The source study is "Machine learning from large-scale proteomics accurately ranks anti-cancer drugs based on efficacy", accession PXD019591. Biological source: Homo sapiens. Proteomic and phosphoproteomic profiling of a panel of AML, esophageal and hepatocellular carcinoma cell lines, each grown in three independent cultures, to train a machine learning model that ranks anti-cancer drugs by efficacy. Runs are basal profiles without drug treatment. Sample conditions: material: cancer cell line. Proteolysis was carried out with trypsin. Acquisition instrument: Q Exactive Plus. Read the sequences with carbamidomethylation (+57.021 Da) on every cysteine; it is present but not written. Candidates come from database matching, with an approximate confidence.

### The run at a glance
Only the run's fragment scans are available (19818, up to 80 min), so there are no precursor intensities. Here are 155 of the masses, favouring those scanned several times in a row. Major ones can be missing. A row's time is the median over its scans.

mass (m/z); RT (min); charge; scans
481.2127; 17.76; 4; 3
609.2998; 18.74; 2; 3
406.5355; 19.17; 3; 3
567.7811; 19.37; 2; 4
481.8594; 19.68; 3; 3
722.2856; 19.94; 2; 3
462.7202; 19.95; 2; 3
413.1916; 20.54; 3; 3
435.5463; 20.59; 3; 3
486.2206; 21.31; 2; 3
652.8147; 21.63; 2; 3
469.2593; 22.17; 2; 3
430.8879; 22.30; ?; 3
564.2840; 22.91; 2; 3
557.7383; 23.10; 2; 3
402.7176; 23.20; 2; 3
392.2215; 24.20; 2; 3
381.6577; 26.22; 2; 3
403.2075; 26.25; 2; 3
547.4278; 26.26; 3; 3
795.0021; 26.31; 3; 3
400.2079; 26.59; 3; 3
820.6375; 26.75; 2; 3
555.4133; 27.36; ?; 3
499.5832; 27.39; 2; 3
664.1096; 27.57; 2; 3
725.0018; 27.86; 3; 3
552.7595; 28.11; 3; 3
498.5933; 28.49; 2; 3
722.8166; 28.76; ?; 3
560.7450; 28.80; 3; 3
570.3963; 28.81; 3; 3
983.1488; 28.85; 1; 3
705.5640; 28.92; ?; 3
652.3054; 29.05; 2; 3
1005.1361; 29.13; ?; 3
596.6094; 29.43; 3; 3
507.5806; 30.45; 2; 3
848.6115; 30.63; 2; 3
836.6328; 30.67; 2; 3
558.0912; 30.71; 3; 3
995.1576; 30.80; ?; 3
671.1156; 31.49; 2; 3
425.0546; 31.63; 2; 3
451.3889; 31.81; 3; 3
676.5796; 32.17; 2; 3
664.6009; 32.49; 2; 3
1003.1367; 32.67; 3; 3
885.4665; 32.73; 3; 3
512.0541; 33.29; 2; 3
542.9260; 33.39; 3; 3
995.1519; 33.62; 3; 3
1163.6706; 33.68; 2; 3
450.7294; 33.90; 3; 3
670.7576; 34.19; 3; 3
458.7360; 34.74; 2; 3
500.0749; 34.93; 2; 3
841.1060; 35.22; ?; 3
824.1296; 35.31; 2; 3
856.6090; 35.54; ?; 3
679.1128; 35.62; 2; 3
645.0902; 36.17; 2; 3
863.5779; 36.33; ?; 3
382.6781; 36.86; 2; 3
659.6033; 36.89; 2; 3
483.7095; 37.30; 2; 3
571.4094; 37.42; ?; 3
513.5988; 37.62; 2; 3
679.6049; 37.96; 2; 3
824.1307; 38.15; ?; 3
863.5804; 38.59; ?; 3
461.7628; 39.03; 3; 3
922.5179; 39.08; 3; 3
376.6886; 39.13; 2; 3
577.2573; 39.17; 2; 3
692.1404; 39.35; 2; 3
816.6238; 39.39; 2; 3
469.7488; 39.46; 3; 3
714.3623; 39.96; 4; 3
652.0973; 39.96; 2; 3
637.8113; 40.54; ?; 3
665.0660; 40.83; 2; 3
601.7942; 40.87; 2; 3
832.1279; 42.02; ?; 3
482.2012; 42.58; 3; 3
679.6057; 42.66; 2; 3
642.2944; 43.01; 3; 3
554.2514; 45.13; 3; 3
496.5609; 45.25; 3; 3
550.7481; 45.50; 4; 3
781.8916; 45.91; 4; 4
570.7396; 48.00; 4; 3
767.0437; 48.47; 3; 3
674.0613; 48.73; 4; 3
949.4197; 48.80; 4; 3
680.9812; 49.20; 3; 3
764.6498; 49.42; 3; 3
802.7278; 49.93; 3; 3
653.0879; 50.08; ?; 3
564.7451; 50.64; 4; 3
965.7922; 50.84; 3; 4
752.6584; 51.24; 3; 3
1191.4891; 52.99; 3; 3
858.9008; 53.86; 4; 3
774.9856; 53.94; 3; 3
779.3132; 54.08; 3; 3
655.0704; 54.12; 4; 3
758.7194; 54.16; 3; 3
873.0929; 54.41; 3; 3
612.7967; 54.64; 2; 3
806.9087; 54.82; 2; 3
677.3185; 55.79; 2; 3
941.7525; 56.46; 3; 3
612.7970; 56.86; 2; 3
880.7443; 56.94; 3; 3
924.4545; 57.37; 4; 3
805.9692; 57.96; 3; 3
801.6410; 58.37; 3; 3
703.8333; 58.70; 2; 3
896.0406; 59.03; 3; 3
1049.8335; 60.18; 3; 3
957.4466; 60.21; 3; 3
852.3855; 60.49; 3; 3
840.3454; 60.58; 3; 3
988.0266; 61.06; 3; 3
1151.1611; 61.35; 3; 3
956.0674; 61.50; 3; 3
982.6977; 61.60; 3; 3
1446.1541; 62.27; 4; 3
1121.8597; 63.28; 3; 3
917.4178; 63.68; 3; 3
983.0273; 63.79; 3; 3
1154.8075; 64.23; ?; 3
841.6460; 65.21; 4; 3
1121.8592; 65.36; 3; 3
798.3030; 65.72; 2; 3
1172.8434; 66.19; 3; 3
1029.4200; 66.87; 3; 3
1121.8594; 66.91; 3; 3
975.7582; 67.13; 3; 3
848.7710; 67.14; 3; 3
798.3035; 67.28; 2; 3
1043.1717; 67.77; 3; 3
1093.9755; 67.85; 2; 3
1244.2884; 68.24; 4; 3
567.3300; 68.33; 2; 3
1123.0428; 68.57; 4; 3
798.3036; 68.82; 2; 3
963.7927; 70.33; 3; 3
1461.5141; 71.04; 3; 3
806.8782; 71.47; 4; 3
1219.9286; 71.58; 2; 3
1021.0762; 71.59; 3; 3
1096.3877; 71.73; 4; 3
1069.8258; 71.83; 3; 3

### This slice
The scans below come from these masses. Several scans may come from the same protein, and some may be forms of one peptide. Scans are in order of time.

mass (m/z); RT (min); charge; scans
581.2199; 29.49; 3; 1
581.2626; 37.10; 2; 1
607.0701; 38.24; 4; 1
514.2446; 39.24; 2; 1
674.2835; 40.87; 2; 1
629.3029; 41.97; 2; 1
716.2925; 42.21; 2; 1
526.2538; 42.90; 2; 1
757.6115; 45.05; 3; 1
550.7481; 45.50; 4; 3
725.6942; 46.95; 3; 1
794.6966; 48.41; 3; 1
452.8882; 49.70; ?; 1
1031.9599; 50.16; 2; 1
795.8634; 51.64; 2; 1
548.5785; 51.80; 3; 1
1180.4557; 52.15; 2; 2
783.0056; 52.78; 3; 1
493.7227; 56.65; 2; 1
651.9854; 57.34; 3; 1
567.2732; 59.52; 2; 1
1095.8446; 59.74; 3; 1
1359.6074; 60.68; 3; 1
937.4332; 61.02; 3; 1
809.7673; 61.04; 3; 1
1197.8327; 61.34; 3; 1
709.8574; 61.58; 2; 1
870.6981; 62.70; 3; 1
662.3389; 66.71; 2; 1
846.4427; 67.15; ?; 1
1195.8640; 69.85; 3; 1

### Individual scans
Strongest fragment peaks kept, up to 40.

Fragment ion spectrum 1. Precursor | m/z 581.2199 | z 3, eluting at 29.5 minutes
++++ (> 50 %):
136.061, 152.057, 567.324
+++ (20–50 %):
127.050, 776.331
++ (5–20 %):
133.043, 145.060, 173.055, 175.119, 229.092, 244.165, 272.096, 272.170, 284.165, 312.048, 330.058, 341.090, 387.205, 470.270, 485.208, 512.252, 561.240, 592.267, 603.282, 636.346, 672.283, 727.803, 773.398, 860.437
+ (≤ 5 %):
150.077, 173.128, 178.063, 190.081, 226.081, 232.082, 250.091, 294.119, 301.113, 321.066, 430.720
Marked peaks: 175.119 is y1, 272.170 is y2, 470.270 is y4, 567.324 is y5, 284.165 is y5^2, 561.240 is y9^2, 173.055 is b2, 301.113 is b3, 636.346 is y6-H3PO4, 773.398 is y7-H3PO4, 387.205 is y7-H3PO4^2, 860.437 is y8-H3PO4, 430.720 is y8-H3PO4^2, 512.252 is y9-H3PO4^2, 592.267 is y10-H3PO4^2, 672.283 is y11-H3PO4^2, 145.060 is a2, 133.043 is imm C(cam)
Shortlist:
- GDQCCYSHS(+79.97)PPTPR, 99%

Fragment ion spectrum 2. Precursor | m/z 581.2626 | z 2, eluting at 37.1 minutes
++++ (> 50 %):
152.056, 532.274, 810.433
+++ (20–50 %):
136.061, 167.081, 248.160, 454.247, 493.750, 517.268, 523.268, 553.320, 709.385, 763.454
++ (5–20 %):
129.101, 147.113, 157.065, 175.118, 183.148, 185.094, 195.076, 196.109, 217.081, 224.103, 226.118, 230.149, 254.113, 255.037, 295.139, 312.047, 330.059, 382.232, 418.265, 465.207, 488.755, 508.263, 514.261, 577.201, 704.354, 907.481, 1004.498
Marked peaks: 147.113 is y1, 248.160 is y2, 418.265 is y4, 709.385 is y6, 810.433 is y7, 907.481 is y8, 454.247 is y8^2, 255.037 is b2, 129.101 is y1-H2O, 230.149 is y2-H2O, 488.755 is y9-H3PO4^2, 254.113 is b3-H3PO4, 532.274 is precursor-H3PO4^2
Shortlist:
- SS(+79.97)PTQYGLTK, 90%
- S(+79.97)SPTQYGLTK, 5%
The doubt is over which residue is modified.

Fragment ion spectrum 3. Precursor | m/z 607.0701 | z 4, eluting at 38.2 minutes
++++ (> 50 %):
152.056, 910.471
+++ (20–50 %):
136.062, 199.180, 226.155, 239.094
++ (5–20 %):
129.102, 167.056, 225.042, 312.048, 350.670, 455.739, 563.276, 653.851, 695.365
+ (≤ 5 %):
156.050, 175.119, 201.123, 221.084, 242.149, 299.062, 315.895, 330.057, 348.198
Marked peaks: 175.119 is y1, 563.276 is y5, 350.670 is y6^2, 910.471 is y8, 455.739 is y8^2, 653.851 is y12^2, 199.180 is a2
Shortlist:
- LLQQKLS(+79.97)LDGNPKPIHGTTER, 90%

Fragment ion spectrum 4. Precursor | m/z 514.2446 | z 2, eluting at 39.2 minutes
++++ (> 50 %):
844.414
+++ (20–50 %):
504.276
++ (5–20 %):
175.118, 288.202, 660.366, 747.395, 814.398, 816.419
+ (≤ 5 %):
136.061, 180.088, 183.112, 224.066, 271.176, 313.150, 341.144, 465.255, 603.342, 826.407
Marked peaks: 175.118 is y1, 288.202 is y2, 504.276 is y4, 603.342 is y5, 660.366 is y6, 747.395 is y7, 271.176 is y2-NH3, 816.419 is y8-H3PO4, 183.112 is b2-H3PO4, 465.255 is precursor-H3PO4^2
Shortlist:
- LS(+79.97)SGVSEIR, 98%

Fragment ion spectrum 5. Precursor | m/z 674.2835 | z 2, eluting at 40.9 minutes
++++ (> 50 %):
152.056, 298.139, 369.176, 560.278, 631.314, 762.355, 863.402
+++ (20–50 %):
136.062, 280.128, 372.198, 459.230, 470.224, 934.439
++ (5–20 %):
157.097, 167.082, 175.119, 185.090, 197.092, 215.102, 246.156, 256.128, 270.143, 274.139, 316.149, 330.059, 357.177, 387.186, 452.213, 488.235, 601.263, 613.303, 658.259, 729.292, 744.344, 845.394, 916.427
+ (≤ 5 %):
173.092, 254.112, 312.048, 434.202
Marked peaks: 175.119 is y1, 246.156 is y2, 658.259 is y6, 729.292 is y7, 215.102 is b2, 316.149 is b3, 387.186 is b4, 488.235 is b5, 372.198 is y4-H3PO4, 459.230 is y5-H3PO4, 560.278 is y6-H3PO4, 631.314 is y7-H3PO4, 762.355 is y8-H3PO4, 863.402 is y9-H3PO4, 934.439 is y10-H3PO4, 197.092 is b2-H2O, 298.139 is b3-H2O, 369.176 is b4-H2O, 470.224 is b5-H2O, 601.263 is b6-H2O, 173.092 is TA internal, 256.128 is TTA-H2O internal, 274.139 is TTA internal
Shortlist:
- (+42.01)-ATTATMATSGS(+79.97)AR, 90%
- (+42.01)-ATTATMATS(+79.97)GSAR, 5%
The doubt is over which residue is modified.

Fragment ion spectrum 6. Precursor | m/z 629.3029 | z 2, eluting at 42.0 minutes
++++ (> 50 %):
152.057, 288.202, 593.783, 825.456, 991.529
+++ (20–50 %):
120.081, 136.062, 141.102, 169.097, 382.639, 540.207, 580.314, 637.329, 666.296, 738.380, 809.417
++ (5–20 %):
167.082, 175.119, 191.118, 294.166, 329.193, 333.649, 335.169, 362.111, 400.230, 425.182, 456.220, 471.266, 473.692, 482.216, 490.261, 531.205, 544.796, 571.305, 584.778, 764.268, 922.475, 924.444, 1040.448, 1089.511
Marked peaks: 175.119 is y1, 329.193 is y3, 400.230 is y4, 471.266 is y5, 825.456 is y9, 1089.511 is y11, 593.783 is y12^2, 169.097 is b2, 991.529 is y11-H3PO4, 544.796 is y12-H3PO4^2, 584.778 is y12-H2O^2, 335.169 is b4-H3PO4, 141.102 is a2, 580.314 is precursor-H3PO4^2, 362.111 is PPS(+79.97) internal
Shortlist:
- APPS(+79.97)PGSLAAPGR, 99%

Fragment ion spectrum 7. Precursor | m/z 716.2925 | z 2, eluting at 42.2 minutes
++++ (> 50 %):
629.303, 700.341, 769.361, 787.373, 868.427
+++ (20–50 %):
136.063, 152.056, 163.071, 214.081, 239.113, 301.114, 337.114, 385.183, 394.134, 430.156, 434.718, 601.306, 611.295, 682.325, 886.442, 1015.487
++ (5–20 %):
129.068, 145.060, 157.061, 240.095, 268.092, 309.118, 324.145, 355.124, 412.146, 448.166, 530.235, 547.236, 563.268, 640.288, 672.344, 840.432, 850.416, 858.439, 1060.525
Marked peaks: 163.071 is y2, 239.113 is b2, 530.235 is b5, 629.303 is b6, 700.341 is b7, 787.373 is b8, 886.442 is b9, 1015.487 is b10, 145.060 is y2-H2O, 448.166 is y5-H3PO4, 547.236 is y6-H3PO4, 611.295 is b6-H2O, 682.325 is b7-H2O, 769.361 is b8-H2O, 385.183 is b8-H2O^2, 868.427 is b9-H2O, 434.718 is b9-H2O^2, 601.306 is a6, 672.344 is a7
Shortlist:
- HTFSGVASVES(+79.97)SSG, 65%
- HTFSGVASVESS(+79.97)SG, 25%
- HTFSGVASVESSS(+79.97)G, 5%
The doubt is over which residue is modified.

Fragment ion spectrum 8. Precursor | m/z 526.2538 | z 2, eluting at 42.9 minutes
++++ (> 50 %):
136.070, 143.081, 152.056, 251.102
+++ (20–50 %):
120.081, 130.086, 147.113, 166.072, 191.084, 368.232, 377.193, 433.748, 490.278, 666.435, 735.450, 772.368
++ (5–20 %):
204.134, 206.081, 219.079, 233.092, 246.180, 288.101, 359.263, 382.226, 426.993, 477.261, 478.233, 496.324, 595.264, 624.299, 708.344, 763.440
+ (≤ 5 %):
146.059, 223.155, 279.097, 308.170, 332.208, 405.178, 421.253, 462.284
Marked peaks: 147.113 is y1, 246.180 is y2, 359.263 is y3, 496.324 is y4, 666.435 is y6, 219.079 is b2, 130.086 is y1-NH3, 735.450 is y7-H3PO4, 368.232 is y7-H3PO4^2, 433.748 is y8-H3PO4^2, 288.101 is b3-H3PO4, 595.264 is b6-H3PO4, 708.344 is b7-H3PO4, 191.084 is a2, 477.261 is precursor-H3PO4^2, 308.170 is GLH internal, 421.253 is GLHL internal
Shortlist:
- SMS(+79.97)GLHLVK, 99%

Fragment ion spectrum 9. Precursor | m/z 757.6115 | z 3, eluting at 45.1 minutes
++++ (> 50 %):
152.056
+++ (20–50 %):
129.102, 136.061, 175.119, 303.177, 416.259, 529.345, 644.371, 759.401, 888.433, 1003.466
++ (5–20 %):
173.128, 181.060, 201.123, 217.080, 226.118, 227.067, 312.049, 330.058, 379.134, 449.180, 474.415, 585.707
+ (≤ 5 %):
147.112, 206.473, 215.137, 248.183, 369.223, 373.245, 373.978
Marked peaks: 175.119 is y1, 303.177 is y2, 416.259 is y3, 529.345 is y4, 644.371 is y5, 759.401 is y6, 888.433 is y7, 1003.466 is y8
Shortlist:
- KTSS(+79.97)DDES(+79.97)EEDEDDLLQR, 15%
- KTS(+79.97)SDDES(+79.97)EEDEDDLLQR, 15%
- KT(+79.97)S(+79.97)SDDESEEDEDDLLQR, 15%
- KTS(+79.97)S(+79.97)DDESEEDEDDLLQR, 15%
The doubt is over which residue is modified.

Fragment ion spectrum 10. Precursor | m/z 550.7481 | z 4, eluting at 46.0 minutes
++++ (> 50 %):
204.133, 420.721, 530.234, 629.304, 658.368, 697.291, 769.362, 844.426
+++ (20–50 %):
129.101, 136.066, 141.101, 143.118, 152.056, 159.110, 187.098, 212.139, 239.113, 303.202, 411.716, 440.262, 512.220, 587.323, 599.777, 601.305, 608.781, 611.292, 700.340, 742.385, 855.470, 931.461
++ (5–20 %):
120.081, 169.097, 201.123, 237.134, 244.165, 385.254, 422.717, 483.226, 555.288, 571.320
Marked peaks: 204.133 is y2, 303.202 is y3, 440.262 is y4, 587.323 is y5, 658.368 is y6, 844.426 is y8, 422.717 is y8^2, 931.461 is y9, 239.113 is b2, 530.234 is b5, 629.304 is b6, 700.340 is b7, 129.101 is y1-H2O, 608.781 is y12-H3PO4^2, 512.220 is b5-H2O, 611.292 is b6-H2O, 769.362 is b8-H2O, 601.305 is a6, 237.134 is HV internal, 120.081 is imm F
Shortlist:
- HTFSGVASVES(+79.97)SSGEAFHVGK, 70%
- HTFSGVASVESS(+79.97)SGEAFHVGK, 20%
- HTFSGVAS(+79.97)VESSSGEAFHVGK, 10%
The doubt is over which residue is modified.

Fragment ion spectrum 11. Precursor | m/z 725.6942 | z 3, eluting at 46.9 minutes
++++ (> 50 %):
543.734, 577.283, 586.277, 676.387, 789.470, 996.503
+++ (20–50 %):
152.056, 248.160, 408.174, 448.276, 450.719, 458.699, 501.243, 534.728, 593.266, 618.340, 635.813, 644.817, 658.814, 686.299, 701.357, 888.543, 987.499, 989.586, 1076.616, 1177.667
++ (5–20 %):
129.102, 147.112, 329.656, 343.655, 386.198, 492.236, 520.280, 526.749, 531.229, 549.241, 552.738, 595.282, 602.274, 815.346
Marked peaks: 147.112 is y1, 248.160 is y2, 448.276 is y4, 676.387 is y6, 789.470 is y7, 888.543 is y8, 989.586 is y9, 1076.616 is y10, 1177.667 is y11, 129.102 is y1-H2O, 386.198 is b8-H3PO4^2, 450.719 is b9-H3PO4^2, 501.243 is b10-H3PO4^2, 595.282 is b12-H3PO4^2, 644.817 is b13-H3PO4^2, 701.357 is b14-H3PO4^2
Shortlist:
- LS(+79.97)GGHSLHETSTVLVETVTK, 70%
- LSGGHS(+79.97)LHETSTVLVETVTK, 30%
The doubt is over which residue is modified.

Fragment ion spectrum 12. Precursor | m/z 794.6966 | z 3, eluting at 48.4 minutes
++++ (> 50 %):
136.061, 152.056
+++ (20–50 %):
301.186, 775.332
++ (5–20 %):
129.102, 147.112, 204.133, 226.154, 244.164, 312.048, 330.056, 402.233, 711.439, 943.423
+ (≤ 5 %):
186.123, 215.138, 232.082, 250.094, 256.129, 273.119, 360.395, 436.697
Marked peaks: 147.112 is y1, 204.133 is y2, 301.186 is y3, 402.233 is y4, 711.439 is y7, 775.332 is b6, 436.697 is b7^2, 943.423 is b8, 129.102 is y1-H2O, 186.123 is y2-H2O, 256.129 is PAS internal
Shortlist:
- SRWDETPASQMGGST(+79.97)PVLTPGK, 55%
- SRWDETPASQMGGS(+79.97)TPVLTPGK, 25%
- SRWDETPAS(+79.97)QMGGSTPVLTPGK, 10%
The doubt is over which residue is modified.

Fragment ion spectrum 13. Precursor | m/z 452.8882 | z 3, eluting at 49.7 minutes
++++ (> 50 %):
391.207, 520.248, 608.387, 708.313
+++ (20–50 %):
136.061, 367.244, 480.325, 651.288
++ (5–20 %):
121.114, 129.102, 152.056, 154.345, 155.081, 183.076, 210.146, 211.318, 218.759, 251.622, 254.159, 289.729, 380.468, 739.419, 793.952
Marked peaks: 254.159 is b2, 367.244 is b3, 480.325 is b4, 608.387 is b6, 739.419 is b7, 391.207 is y3-H3PO4, 520.248 is y4-H3PO4, 651.288 is y5-H3PO4, 708.313 is y6-H3PO4
Shortlist:
- RPIIAGMEFS(+79.97)R, 99%

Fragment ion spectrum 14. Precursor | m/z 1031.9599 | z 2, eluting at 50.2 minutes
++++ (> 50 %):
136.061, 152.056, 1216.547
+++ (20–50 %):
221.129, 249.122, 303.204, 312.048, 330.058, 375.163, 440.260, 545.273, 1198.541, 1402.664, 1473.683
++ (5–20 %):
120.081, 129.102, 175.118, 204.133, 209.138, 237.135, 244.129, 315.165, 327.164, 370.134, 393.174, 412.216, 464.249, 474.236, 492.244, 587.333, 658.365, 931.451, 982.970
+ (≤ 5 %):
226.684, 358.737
Marked peaks: 204.133 is y2, 303.204 is y3, 440.260 is y4, 587.333 is y5, 658.365 is y6, 931.451 is y9, 249.122 is b2, 393.174 is b4, 492.244 is b5, 129.102 is y1-H2O, 1216.547 is y12-H3PO4, 1402.664 is y14-H3PO4, 1473.683 is y15-H3PO4, 375.163 is b4-H2O, 474.236 is b5-H2O, 545.273 is b6-H2O, 221.129 is a2, 464.249 is a5, 982.970 is precursor-H3PO4^2, 209.138 is HV-CO internal, 237.135 is HV internal, 244.129 is SGV internal, 315.165 is SGVA internal, 120.081 is imm F
Shortlist:
- TFSGVASVESS(+79.97)SGEAFHVGK, 60%
- TFSGVASVES(+79.97)SSGEAFHVGK, 35%
The doubt is over which residue is modified.

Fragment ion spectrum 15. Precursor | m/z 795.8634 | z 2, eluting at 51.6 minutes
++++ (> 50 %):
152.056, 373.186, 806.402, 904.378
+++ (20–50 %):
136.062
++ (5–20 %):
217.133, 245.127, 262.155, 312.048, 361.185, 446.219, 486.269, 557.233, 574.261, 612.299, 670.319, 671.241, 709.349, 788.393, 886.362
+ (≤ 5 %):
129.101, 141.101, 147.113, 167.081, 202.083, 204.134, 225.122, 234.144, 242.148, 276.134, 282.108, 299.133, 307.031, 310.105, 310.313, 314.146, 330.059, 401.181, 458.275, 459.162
Marked peaks: 147.113 is y1, 234.144 is y2, 446.219 is y4, 904.378 is y8, 202.083 is b2, 299.133 is b3, 574.261 is b5, 129.101 is y1-H2O, 612.299 is y6-H3PO4, 709.349 is y7-H3PO4, 806.402 is y8-H3PO4, 886.362 is y8-H2O, 282.108 is b3-NH3, 557.233 is b5-NH3, 670.319 is b6-NH3, 217.133 is PF-CO internal, 242.148 is QI internal, 245.127 is PF internal, 276.134 is FQ internal, 373.186 is PFQ internal, 459.162 is PPPS(+79.97) internal, 486.269 is PFQI internal, 671.241 is PPPS(+79.97)PD internal
Shortlist:
- NSPFQIPPPS(+79.97)PDSK, 99%

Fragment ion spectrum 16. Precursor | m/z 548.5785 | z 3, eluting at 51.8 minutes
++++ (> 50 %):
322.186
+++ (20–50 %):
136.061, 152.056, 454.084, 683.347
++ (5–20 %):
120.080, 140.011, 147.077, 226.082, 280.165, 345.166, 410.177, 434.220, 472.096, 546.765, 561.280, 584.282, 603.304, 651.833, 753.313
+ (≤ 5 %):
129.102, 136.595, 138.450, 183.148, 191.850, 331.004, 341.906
Marked peaks: 322.186 is y2, 584.282 is y4, 683.347 is y5, 546.765 is y9^2, 603.304 is y10^2, 651.833 is y11^2, 147.077 is a2, 410.177 is GSHQ internal, 120.080 is imm F
Shortlist:
- SSS(+79.97)PLGSHQVFDFR, 55%
- S(+79.97)SSPLGSHQVFDFR, 20%
- SS(+79.97)SPLGSHQVFDFR, 15%
The doubt is over which residue is modified.

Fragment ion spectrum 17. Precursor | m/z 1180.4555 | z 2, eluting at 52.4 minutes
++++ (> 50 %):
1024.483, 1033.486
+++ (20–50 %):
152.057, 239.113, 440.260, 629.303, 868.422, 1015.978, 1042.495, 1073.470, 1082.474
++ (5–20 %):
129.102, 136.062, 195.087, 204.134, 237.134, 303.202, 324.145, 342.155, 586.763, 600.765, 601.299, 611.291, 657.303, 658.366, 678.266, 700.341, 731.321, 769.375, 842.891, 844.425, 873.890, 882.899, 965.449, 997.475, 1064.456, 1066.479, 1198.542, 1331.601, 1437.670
Marked peaks: 204.134 is y2, 303.202 is y3, 440.260 is y4, 658.366 is y6, 844.425 is y8, 239.113 is b2, 629.303 is b6, 700.341 is b7, 129.102 is y1-H2O, 611.291 is b6-H2O, 868.422 is b9-H3PO4, 997.475 is b10-H3PO4
Shortlist:
- HTFSGVAS(+79.97)VES(+79.97)SS(+79.97)GEAFHVGK, 40%
- HTFSGVAS(+79.97)VESS(+79.97)S(+79.97)GEAFHVGK, 25%
- HTFSGVAS(+79.97)VES(+79.97)S(+79.97)SGEAFHVGK, 25%
- HTFSGVASVES(+79.97)S(+79.97)S(+79.97)GEAFHVGK, 10%
The doubt is over which residue is modified.

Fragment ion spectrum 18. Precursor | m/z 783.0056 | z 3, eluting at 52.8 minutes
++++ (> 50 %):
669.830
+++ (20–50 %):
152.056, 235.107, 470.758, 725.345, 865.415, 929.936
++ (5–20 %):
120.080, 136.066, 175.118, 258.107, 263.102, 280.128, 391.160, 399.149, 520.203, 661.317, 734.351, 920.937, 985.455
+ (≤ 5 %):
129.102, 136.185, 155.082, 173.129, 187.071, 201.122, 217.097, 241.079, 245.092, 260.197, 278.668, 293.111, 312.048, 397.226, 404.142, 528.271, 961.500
Marked peaks: 175.118 is y1, 278.668 is y4^2, 263.102 is b2, 391.160 is b3, 520.203 is b4, 397.226 is y7-H3PO4^2, 470.758 is y8-H3PO4^2, 528.271 is y9-H3PO4^2, 669.830 is y12-H3PO4^2, 734.351 is y13-H3PO4^2, 865.415 is y15-H3PO4^2, 929.936 is y16-H3PO4^2, 245.092 is b2-H2O, 235.107 is a2, 155.082 is PG internal, 187.071 is GE internal, 258.107 is QE internal, 293.111 is EY internal, 399.149 is PGED internal, 120.080 is imm F
Shortlist:
- DFQEYVEPGEDFPAS(+79.97)PQRR, 98%

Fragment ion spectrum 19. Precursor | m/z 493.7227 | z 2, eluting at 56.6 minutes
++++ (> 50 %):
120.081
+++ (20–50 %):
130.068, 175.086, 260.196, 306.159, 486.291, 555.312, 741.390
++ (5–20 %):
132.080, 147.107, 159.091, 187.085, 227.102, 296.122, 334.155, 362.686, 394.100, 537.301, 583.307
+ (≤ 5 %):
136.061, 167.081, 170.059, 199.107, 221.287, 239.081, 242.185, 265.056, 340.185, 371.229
Marked peaks: 260.196 is y2, 486.291 is y4, 334.155 is b2, 242.185 is y2-H2O, 371.229 is y3-H2O, 555.312 is y5-H3PO4, 741.390 is y6-H3PO4, 306.159 is a2, 199.107 is PE-CO internal, 227.102 is PE internal, 265.056 is S(+79.97)P internal, 340.185 is PEL internal, 394.100 is S(+79.97)PE internal, 120.081 is imm F, 159.091 is imm W
Shortlist:
- FWS(+79.97)PELK, 99%

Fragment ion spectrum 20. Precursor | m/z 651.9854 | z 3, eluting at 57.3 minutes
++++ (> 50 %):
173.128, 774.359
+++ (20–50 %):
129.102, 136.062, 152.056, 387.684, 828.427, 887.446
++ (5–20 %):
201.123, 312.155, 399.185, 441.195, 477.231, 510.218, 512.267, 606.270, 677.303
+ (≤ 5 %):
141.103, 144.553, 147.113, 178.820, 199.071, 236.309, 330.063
Marked peaks: 147.113 is y1, 477.231 is y4, 606.270 is y5, 677.303 is y6, 774.359 is y7, 387.684 is y7^2, 887.446 is y8, 201.123 is b2, 129.102 is y1-H2O, 828.427 is y15-H3PO4^2, 399.185 is b4-H3PO4, 512.267 is b5-H3PO4, 173.128 is a2
Shortlist:
- SLS(+79.97)ELESLKLPAESNEK, 75%
- SLSELES(+79.97)LKLPAESNEK, 25%
The doubt is over which residue is modified.

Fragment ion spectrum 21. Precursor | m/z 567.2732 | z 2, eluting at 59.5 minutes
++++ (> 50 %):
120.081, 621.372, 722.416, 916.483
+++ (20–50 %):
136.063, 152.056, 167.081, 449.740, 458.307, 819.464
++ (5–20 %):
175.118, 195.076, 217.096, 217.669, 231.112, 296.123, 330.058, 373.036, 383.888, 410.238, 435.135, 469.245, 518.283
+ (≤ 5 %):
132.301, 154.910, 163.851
Marked peaks: 175.118 is y1, 458.307 is y4, 621.372 is y5, 722.416 is y6, 819.464 is y7, 410.238 is y7^2, 217.096 is b2-H3PO4, 518.283 is precursor-H3PO4^2, 120.081 is imm F
Shortlist:
- FS(+79.97)PTYGLLR, 99%

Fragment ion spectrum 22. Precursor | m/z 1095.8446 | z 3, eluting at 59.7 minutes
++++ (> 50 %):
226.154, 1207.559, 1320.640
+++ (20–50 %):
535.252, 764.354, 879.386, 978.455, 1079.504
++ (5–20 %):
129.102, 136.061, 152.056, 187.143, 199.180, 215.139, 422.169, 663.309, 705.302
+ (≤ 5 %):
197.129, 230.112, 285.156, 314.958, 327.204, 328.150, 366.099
Marked peaks: 422.169 is y3, 535.252 is y4, 663.309 is y5, 764.354 is y6, 879.386 is y7, 978.455 is y8, 1079.504 is y9, 1207.559 is y11, 1320.640 is y12, 215.139 is b2, 129.102 is y1-H2O, 197.129 is b2-H2O, 187.143 is a2, 226.154 is PK internal, 230.112 is TQ internal, 285.156 is GNI internal, 327.204 is TPK internal, 328.150 is PET internal
Shortlist:
- LTPKPETS(+79.97)FEENDGNIILGATVDTQLCDK, 40%
- LTPKPET(+79.97)SFEENDGNIILGATVDTQLCDK, 25%
- LT(+79.97)PKPETSFEENDGNIILGATVDTQLCDK, 20%
The doubt is over which residue is modified.

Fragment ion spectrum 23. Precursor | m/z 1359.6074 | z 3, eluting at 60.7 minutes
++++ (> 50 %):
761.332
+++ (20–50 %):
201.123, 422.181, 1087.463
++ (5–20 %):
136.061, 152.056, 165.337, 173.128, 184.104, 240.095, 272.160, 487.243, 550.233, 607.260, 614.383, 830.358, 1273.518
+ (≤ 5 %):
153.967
Marked peaks: 422.181 is y3, 550.233 is y4, 607.260 is y5, 761.332 is y7, 201.123 is b2, 272.160 is b3, 487.243 is b5, 830.358 is y8-H3PO4, 1087.463 is y11-H3PO4, 1273.518 is y13-H3PO4, 173.128 is a2
Shortlist:
- SLASQPTELNSEVLEQSQQSTSLTFGEGAES(+79.97)PGGQSCR, 90%

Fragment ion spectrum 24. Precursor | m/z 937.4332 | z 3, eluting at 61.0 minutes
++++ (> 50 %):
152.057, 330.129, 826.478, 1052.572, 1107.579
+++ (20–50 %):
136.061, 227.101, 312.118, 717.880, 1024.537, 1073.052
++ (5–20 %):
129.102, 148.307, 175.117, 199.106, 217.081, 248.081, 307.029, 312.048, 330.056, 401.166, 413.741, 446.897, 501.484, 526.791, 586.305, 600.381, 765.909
Marked peaks: 175.117 is y1, 600.381 is y5, 826.478 is y7, 413.741 is y7^2, 1052.572 is y9, 526.791 is y9^2, 717.880 is y13^2, 330.129 is b3, 401.166 is b4, 1024.537 is y19-H3PO4^2, 312.118 is b3-H2O, 199.106 is PT internal, 217.081 is SE internal, 227.101 is PE internal
Shortlist:
- (+42.01)-ASEAPS(+79.97)PPRS(+79.97)PPPPTSPEPELAQLR, 80%
- (+42.01)-ASEAPS(+79.97)PPRSPPPPTS(+79.97)PEPELAQLR, 5%
The doubt is over which residue is modified.

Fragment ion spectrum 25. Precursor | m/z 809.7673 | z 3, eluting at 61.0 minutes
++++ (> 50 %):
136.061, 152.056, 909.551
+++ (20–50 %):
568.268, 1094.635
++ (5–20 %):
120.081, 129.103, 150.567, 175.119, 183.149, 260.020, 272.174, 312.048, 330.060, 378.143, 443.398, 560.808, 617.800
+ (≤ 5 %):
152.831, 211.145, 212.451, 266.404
Marked peaks: 175.119 is y1, 272.174 is y2, 909.551 is y8, 1094.635 is y10, 211.145 is b2, 378.143 is b3, 568.268 is b10^2, 617.800 is b11^2, 183.149 is a2
Shortlist:
- PLS(+79.97)PVPHVNNVVNAPLSINIPR, 90%

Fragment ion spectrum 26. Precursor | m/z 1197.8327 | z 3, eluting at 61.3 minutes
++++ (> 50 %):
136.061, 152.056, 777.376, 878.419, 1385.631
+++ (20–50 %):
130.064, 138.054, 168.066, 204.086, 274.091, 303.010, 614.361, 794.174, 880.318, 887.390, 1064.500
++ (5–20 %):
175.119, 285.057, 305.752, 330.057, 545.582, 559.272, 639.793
Marked peaks: 175.119 is y1, 777.376 is y7, 878.419 is y8, 1064.500 is y9, 1385.631 is y12, 887.390 is b8
Shortlist:
- AREEASNESGFWS(+79.97)ADETSTASSFWTGEETSVR, 15%
- AREEASNESGFWSADETS(+79.97)TASSFWTGEETSVR, 15%
- AREEASNES(+79.97)GFWSADETSTASSFWTGEETSVR, 15%
- AREEASNESGFWSADET(+79.97)STASSFWTGEETSVR, 10%
The doubt is over which residue is modified.

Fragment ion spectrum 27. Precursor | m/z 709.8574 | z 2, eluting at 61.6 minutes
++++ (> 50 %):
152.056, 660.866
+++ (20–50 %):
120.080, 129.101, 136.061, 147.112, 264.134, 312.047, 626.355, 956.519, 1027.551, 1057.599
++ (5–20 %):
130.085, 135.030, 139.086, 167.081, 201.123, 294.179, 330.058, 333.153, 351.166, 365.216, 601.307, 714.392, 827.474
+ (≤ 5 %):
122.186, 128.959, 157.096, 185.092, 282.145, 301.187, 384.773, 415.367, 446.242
Marked peaks: 147.112 is y1, 294.179 is y2, 365.216 is y3, 1057.599 is y9, 626.355 is y11^2, 129.101 is y1-H2O, 130.085 is y1-NH3, 167.081 is b2-H3PO4, 264.134 is b3-H3PO4, 351.166 is b4-H3PO4, 601.307 is b6-H3PO4, 714.392 is b7-H3PO4, 827.474 is b8-H3PO4, 956.519 is b9-H3PO4, 1027.551 is b10-H3PO4, 660.866 is precursor-H3PO4^2, 157.096 is PS-CO internal, 185.092 is PS internal, 201.123 is SL internal, 282.145 is PPS internal, 120.080 is imm F
Shortlist:
- S(+79.97)PPSLHLLEAFK, 99%

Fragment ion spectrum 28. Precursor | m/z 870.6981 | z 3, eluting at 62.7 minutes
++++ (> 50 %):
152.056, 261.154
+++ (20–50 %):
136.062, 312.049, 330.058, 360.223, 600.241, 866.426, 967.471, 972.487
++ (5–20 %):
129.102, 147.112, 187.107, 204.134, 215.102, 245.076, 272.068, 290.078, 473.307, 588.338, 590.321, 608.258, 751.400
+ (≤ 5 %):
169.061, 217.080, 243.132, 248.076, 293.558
Marked peaks: 147.112 is y1, 204.134 is y2, 261.154 is y3, 360.223 is y4, 473.307 is y5, 588.338 is y6, 751.400 is y7, 866.426 is y8, 967.471 is y9, 290.078 is b2, 129.102 is y1-H2O, 187.107 is y2-NH3, 272.068 is b2-H2O, 600.241 is b5-H3PO4, 217.080 is ES internal, 243.132 is LE internal, 245.076 is DE internal
Shortlist:
- ECT(+79.97)NILEGDESDSLTDYDIVGGK, 45%
- ECTNILEGDES(+79.97)DSLTDYDIVGGK, 30%
- ECTNILEGDESDS(+79.97)LTDYDIVGGK, 25%
The doubt is over which residue is modified.

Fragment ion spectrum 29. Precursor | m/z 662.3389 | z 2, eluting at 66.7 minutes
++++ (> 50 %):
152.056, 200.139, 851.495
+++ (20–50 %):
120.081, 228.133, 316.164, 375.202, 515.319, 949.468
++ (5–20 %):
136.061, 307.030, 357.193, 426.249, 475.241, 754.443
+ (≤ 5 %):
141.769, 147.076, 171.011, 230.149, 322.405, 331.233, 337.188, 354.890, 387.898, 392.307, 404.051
Marked peaks: 331.233 is y3, 515.319 is y5, 949.468 is y9, 475.241 is y9^2, 228.133 is b2, 375.202 is b3, 754.443 is y8-H3PO4, 851.495 is y9-H3PO4, 426.249 is y9-H3PO4^2, 357.193 is b3-H2O, 200.139 is a2, 120.081 is imm F
Shortlist:
- NLFPGLS(+79.97)PSALK, 85%

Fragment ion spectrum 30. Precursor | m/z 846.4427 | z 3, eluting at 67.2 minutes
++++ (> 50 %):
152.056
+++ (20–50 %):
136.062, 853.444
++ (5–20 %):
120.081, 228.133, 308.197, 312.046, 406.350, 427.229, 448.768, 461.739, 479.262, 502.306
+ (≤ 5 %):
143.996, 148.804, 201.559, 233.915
Marked peaks: 853.444 is y8, 427.229 is y8^2, 228.133 is b2, 461.739 is y9-H3PO4^2, 308.197 is LPP internal, 502.306 is PPPPL internal
Shortlist:
- NLPPLPSLPPPPLPSS(+79.97)PPPSSVNR, 45%
- NLPPLPSLPPPPLPS(+79.97)SPPPSSVNR, 10%
- NLPPLPS(+79.97)LPPPPLPSSPPPSSVNR, 5%
The doubt is over which residue is modified.

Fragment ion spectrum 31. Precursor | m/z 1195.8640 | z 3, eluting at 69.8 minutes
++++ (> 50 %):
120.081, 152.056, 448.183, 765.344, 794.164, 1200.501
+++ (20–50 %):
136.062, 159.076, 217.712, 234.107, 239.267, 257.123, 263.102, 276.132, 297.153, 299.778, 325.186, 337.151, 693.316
Marked peaks: -
Shortlist: unassigned

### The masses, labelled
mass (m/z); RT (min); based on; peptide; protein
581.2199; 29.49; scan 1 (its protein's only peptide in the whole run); GDQCCYSHS(+79.97)PPTPR; TRMT1 (rests on one peptide)
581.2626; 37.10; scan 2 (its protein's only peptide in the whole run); SS(+79.97)PTQYGLTK (site uncertain); MAP3K20 (rests on one peptide)
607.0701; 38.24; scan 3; LLQQKLS(+79.97)LDGNPKPIHGTTER; SPATS2L
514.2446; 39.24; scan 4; LS(+79.97)SGVSEIR; HSPB1
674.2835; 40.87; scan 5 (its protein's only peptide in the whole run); (+42.01)-ATTATMATSGS(+79.97)AR (site uncertain); EIF4A3 (rests on one peptide)
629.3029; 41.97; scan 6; APPS(+79.97)PGSLAAPGR; MTCL1
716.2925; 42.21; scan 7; HTFSGVASVES(+79.97)SSG (site uncertain); AHSG of Bos taurus, a contaminant
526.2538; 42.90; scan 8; SMS(+79.97)GLHLVK; ACACA (or a close relative)
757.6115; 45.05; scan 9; KTSS(+79.97)DDES(+79.97)EEDEDDLLQR (only a guess); UTP18, if the peptide is right
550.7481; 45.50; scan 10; HTFSGVASVES(+79.97)SSGEAFHVGK (site uncertain); AHSG of Bos taurus, a contaminant
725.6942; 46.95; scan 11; LS(+79.97)GGHSLHETSTVLVETVTK (site uncertain); FLNC
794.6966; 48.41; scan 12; SRWDETPASQMGGST(+79.97)PVLTPGK (site uncertain); SF3B1
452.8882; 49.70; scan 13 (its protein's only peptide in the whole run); RPIIAGMEFS(+79.97)R; S1PR1 (rests on one peptide)
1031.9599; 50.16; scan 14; TFSGVASVESS(+79.97)SGEAFHVGK (site uncertain); AHSG of Bos taurus, a contaminant
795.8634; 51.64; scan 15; NSPFQIPPPS(+79.97)PDSK; PPFIBP1
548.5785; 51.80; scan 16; SSS(+79.97)PLGSHQVFDFR (site uncertain); TANC2
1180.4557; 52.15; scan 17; HTFSGVAS(+79.97)VES(+79.97)SS(+79.97)GEAFHVGK (site uncertain); AHSG of Bos taurus, a contaminant
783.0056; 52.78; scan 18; DFQEYVEPGEDFPAS(+79.97)PQRR; DYNC1LI1
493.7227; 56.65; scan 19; FWS(+79.97)PELK; ERC1 (or a close relative)
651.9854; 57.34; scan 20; SLS(+79.97)ELESLKLPAESNEK (site uncertain); OSBP
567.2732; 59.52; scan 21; FS(+79.97)PTYGLLR; SYNM
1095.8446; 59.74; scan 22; LTPKPETS(+79.97)FEENDGNIILGATVDTQLCDK (site uncertain); PPFIBP1
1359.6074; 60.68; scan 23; SLASQPTELNSEVLEQSQQSTSLTFGEGAES(+79.97)PGGQSCR; FARP1
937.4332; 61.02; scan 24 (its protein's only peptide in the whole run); (+42.01)-ASEAPS(+79.97)PPRS(+79.97)PPPPTSPEPELAQLR (site uncertain); AGGF1 (rests on one peptide)
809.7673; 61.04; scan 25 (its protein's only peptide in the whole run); PLS(+79.97)PVPHVNNVVNAPLSINIPR; PPP2R3A (rests on one peptide)
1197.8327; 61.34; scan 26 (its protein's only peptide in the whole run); AREEASNESGFWS(+79.97)ADETSTASSFWTGEETSVR (only a guess); GPRASP2, if the peptide is right (rests on one peptide)
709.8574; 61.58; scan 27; S(+79.97)PPSLHLLEAFK; OFD1
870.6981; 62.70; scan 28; ECT(+79.97)NILEGDESDSLTDYDIVGGK (site uncertain); DST
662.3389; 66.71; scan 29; NLFPGLS(+79.97)PSALK; TNKS1BP1
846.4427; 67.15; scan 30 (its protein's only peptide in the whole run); NLPPLPSLPPPPLPSS(+79.97)PPPSSVNR (only a guess); DENND2A, if the peptide is right (rests on one peptide)
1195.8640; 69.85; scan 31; unlabelled; -

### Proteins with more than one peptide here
- Scans 7, 10, 14 and 17: 3 peptides of Alpha-2-HS-glycoprotein (AHSG, P12763, Bos taurus), a common contaminant. These scans cover residues 313-333 of its 359 residues.
- Scans 15 and 22: 2 peptides of Liprin-beta-1 (PPFIBP1, Q86W92). These scans cover residues 427-455 and 570-583 of its 1011 residues.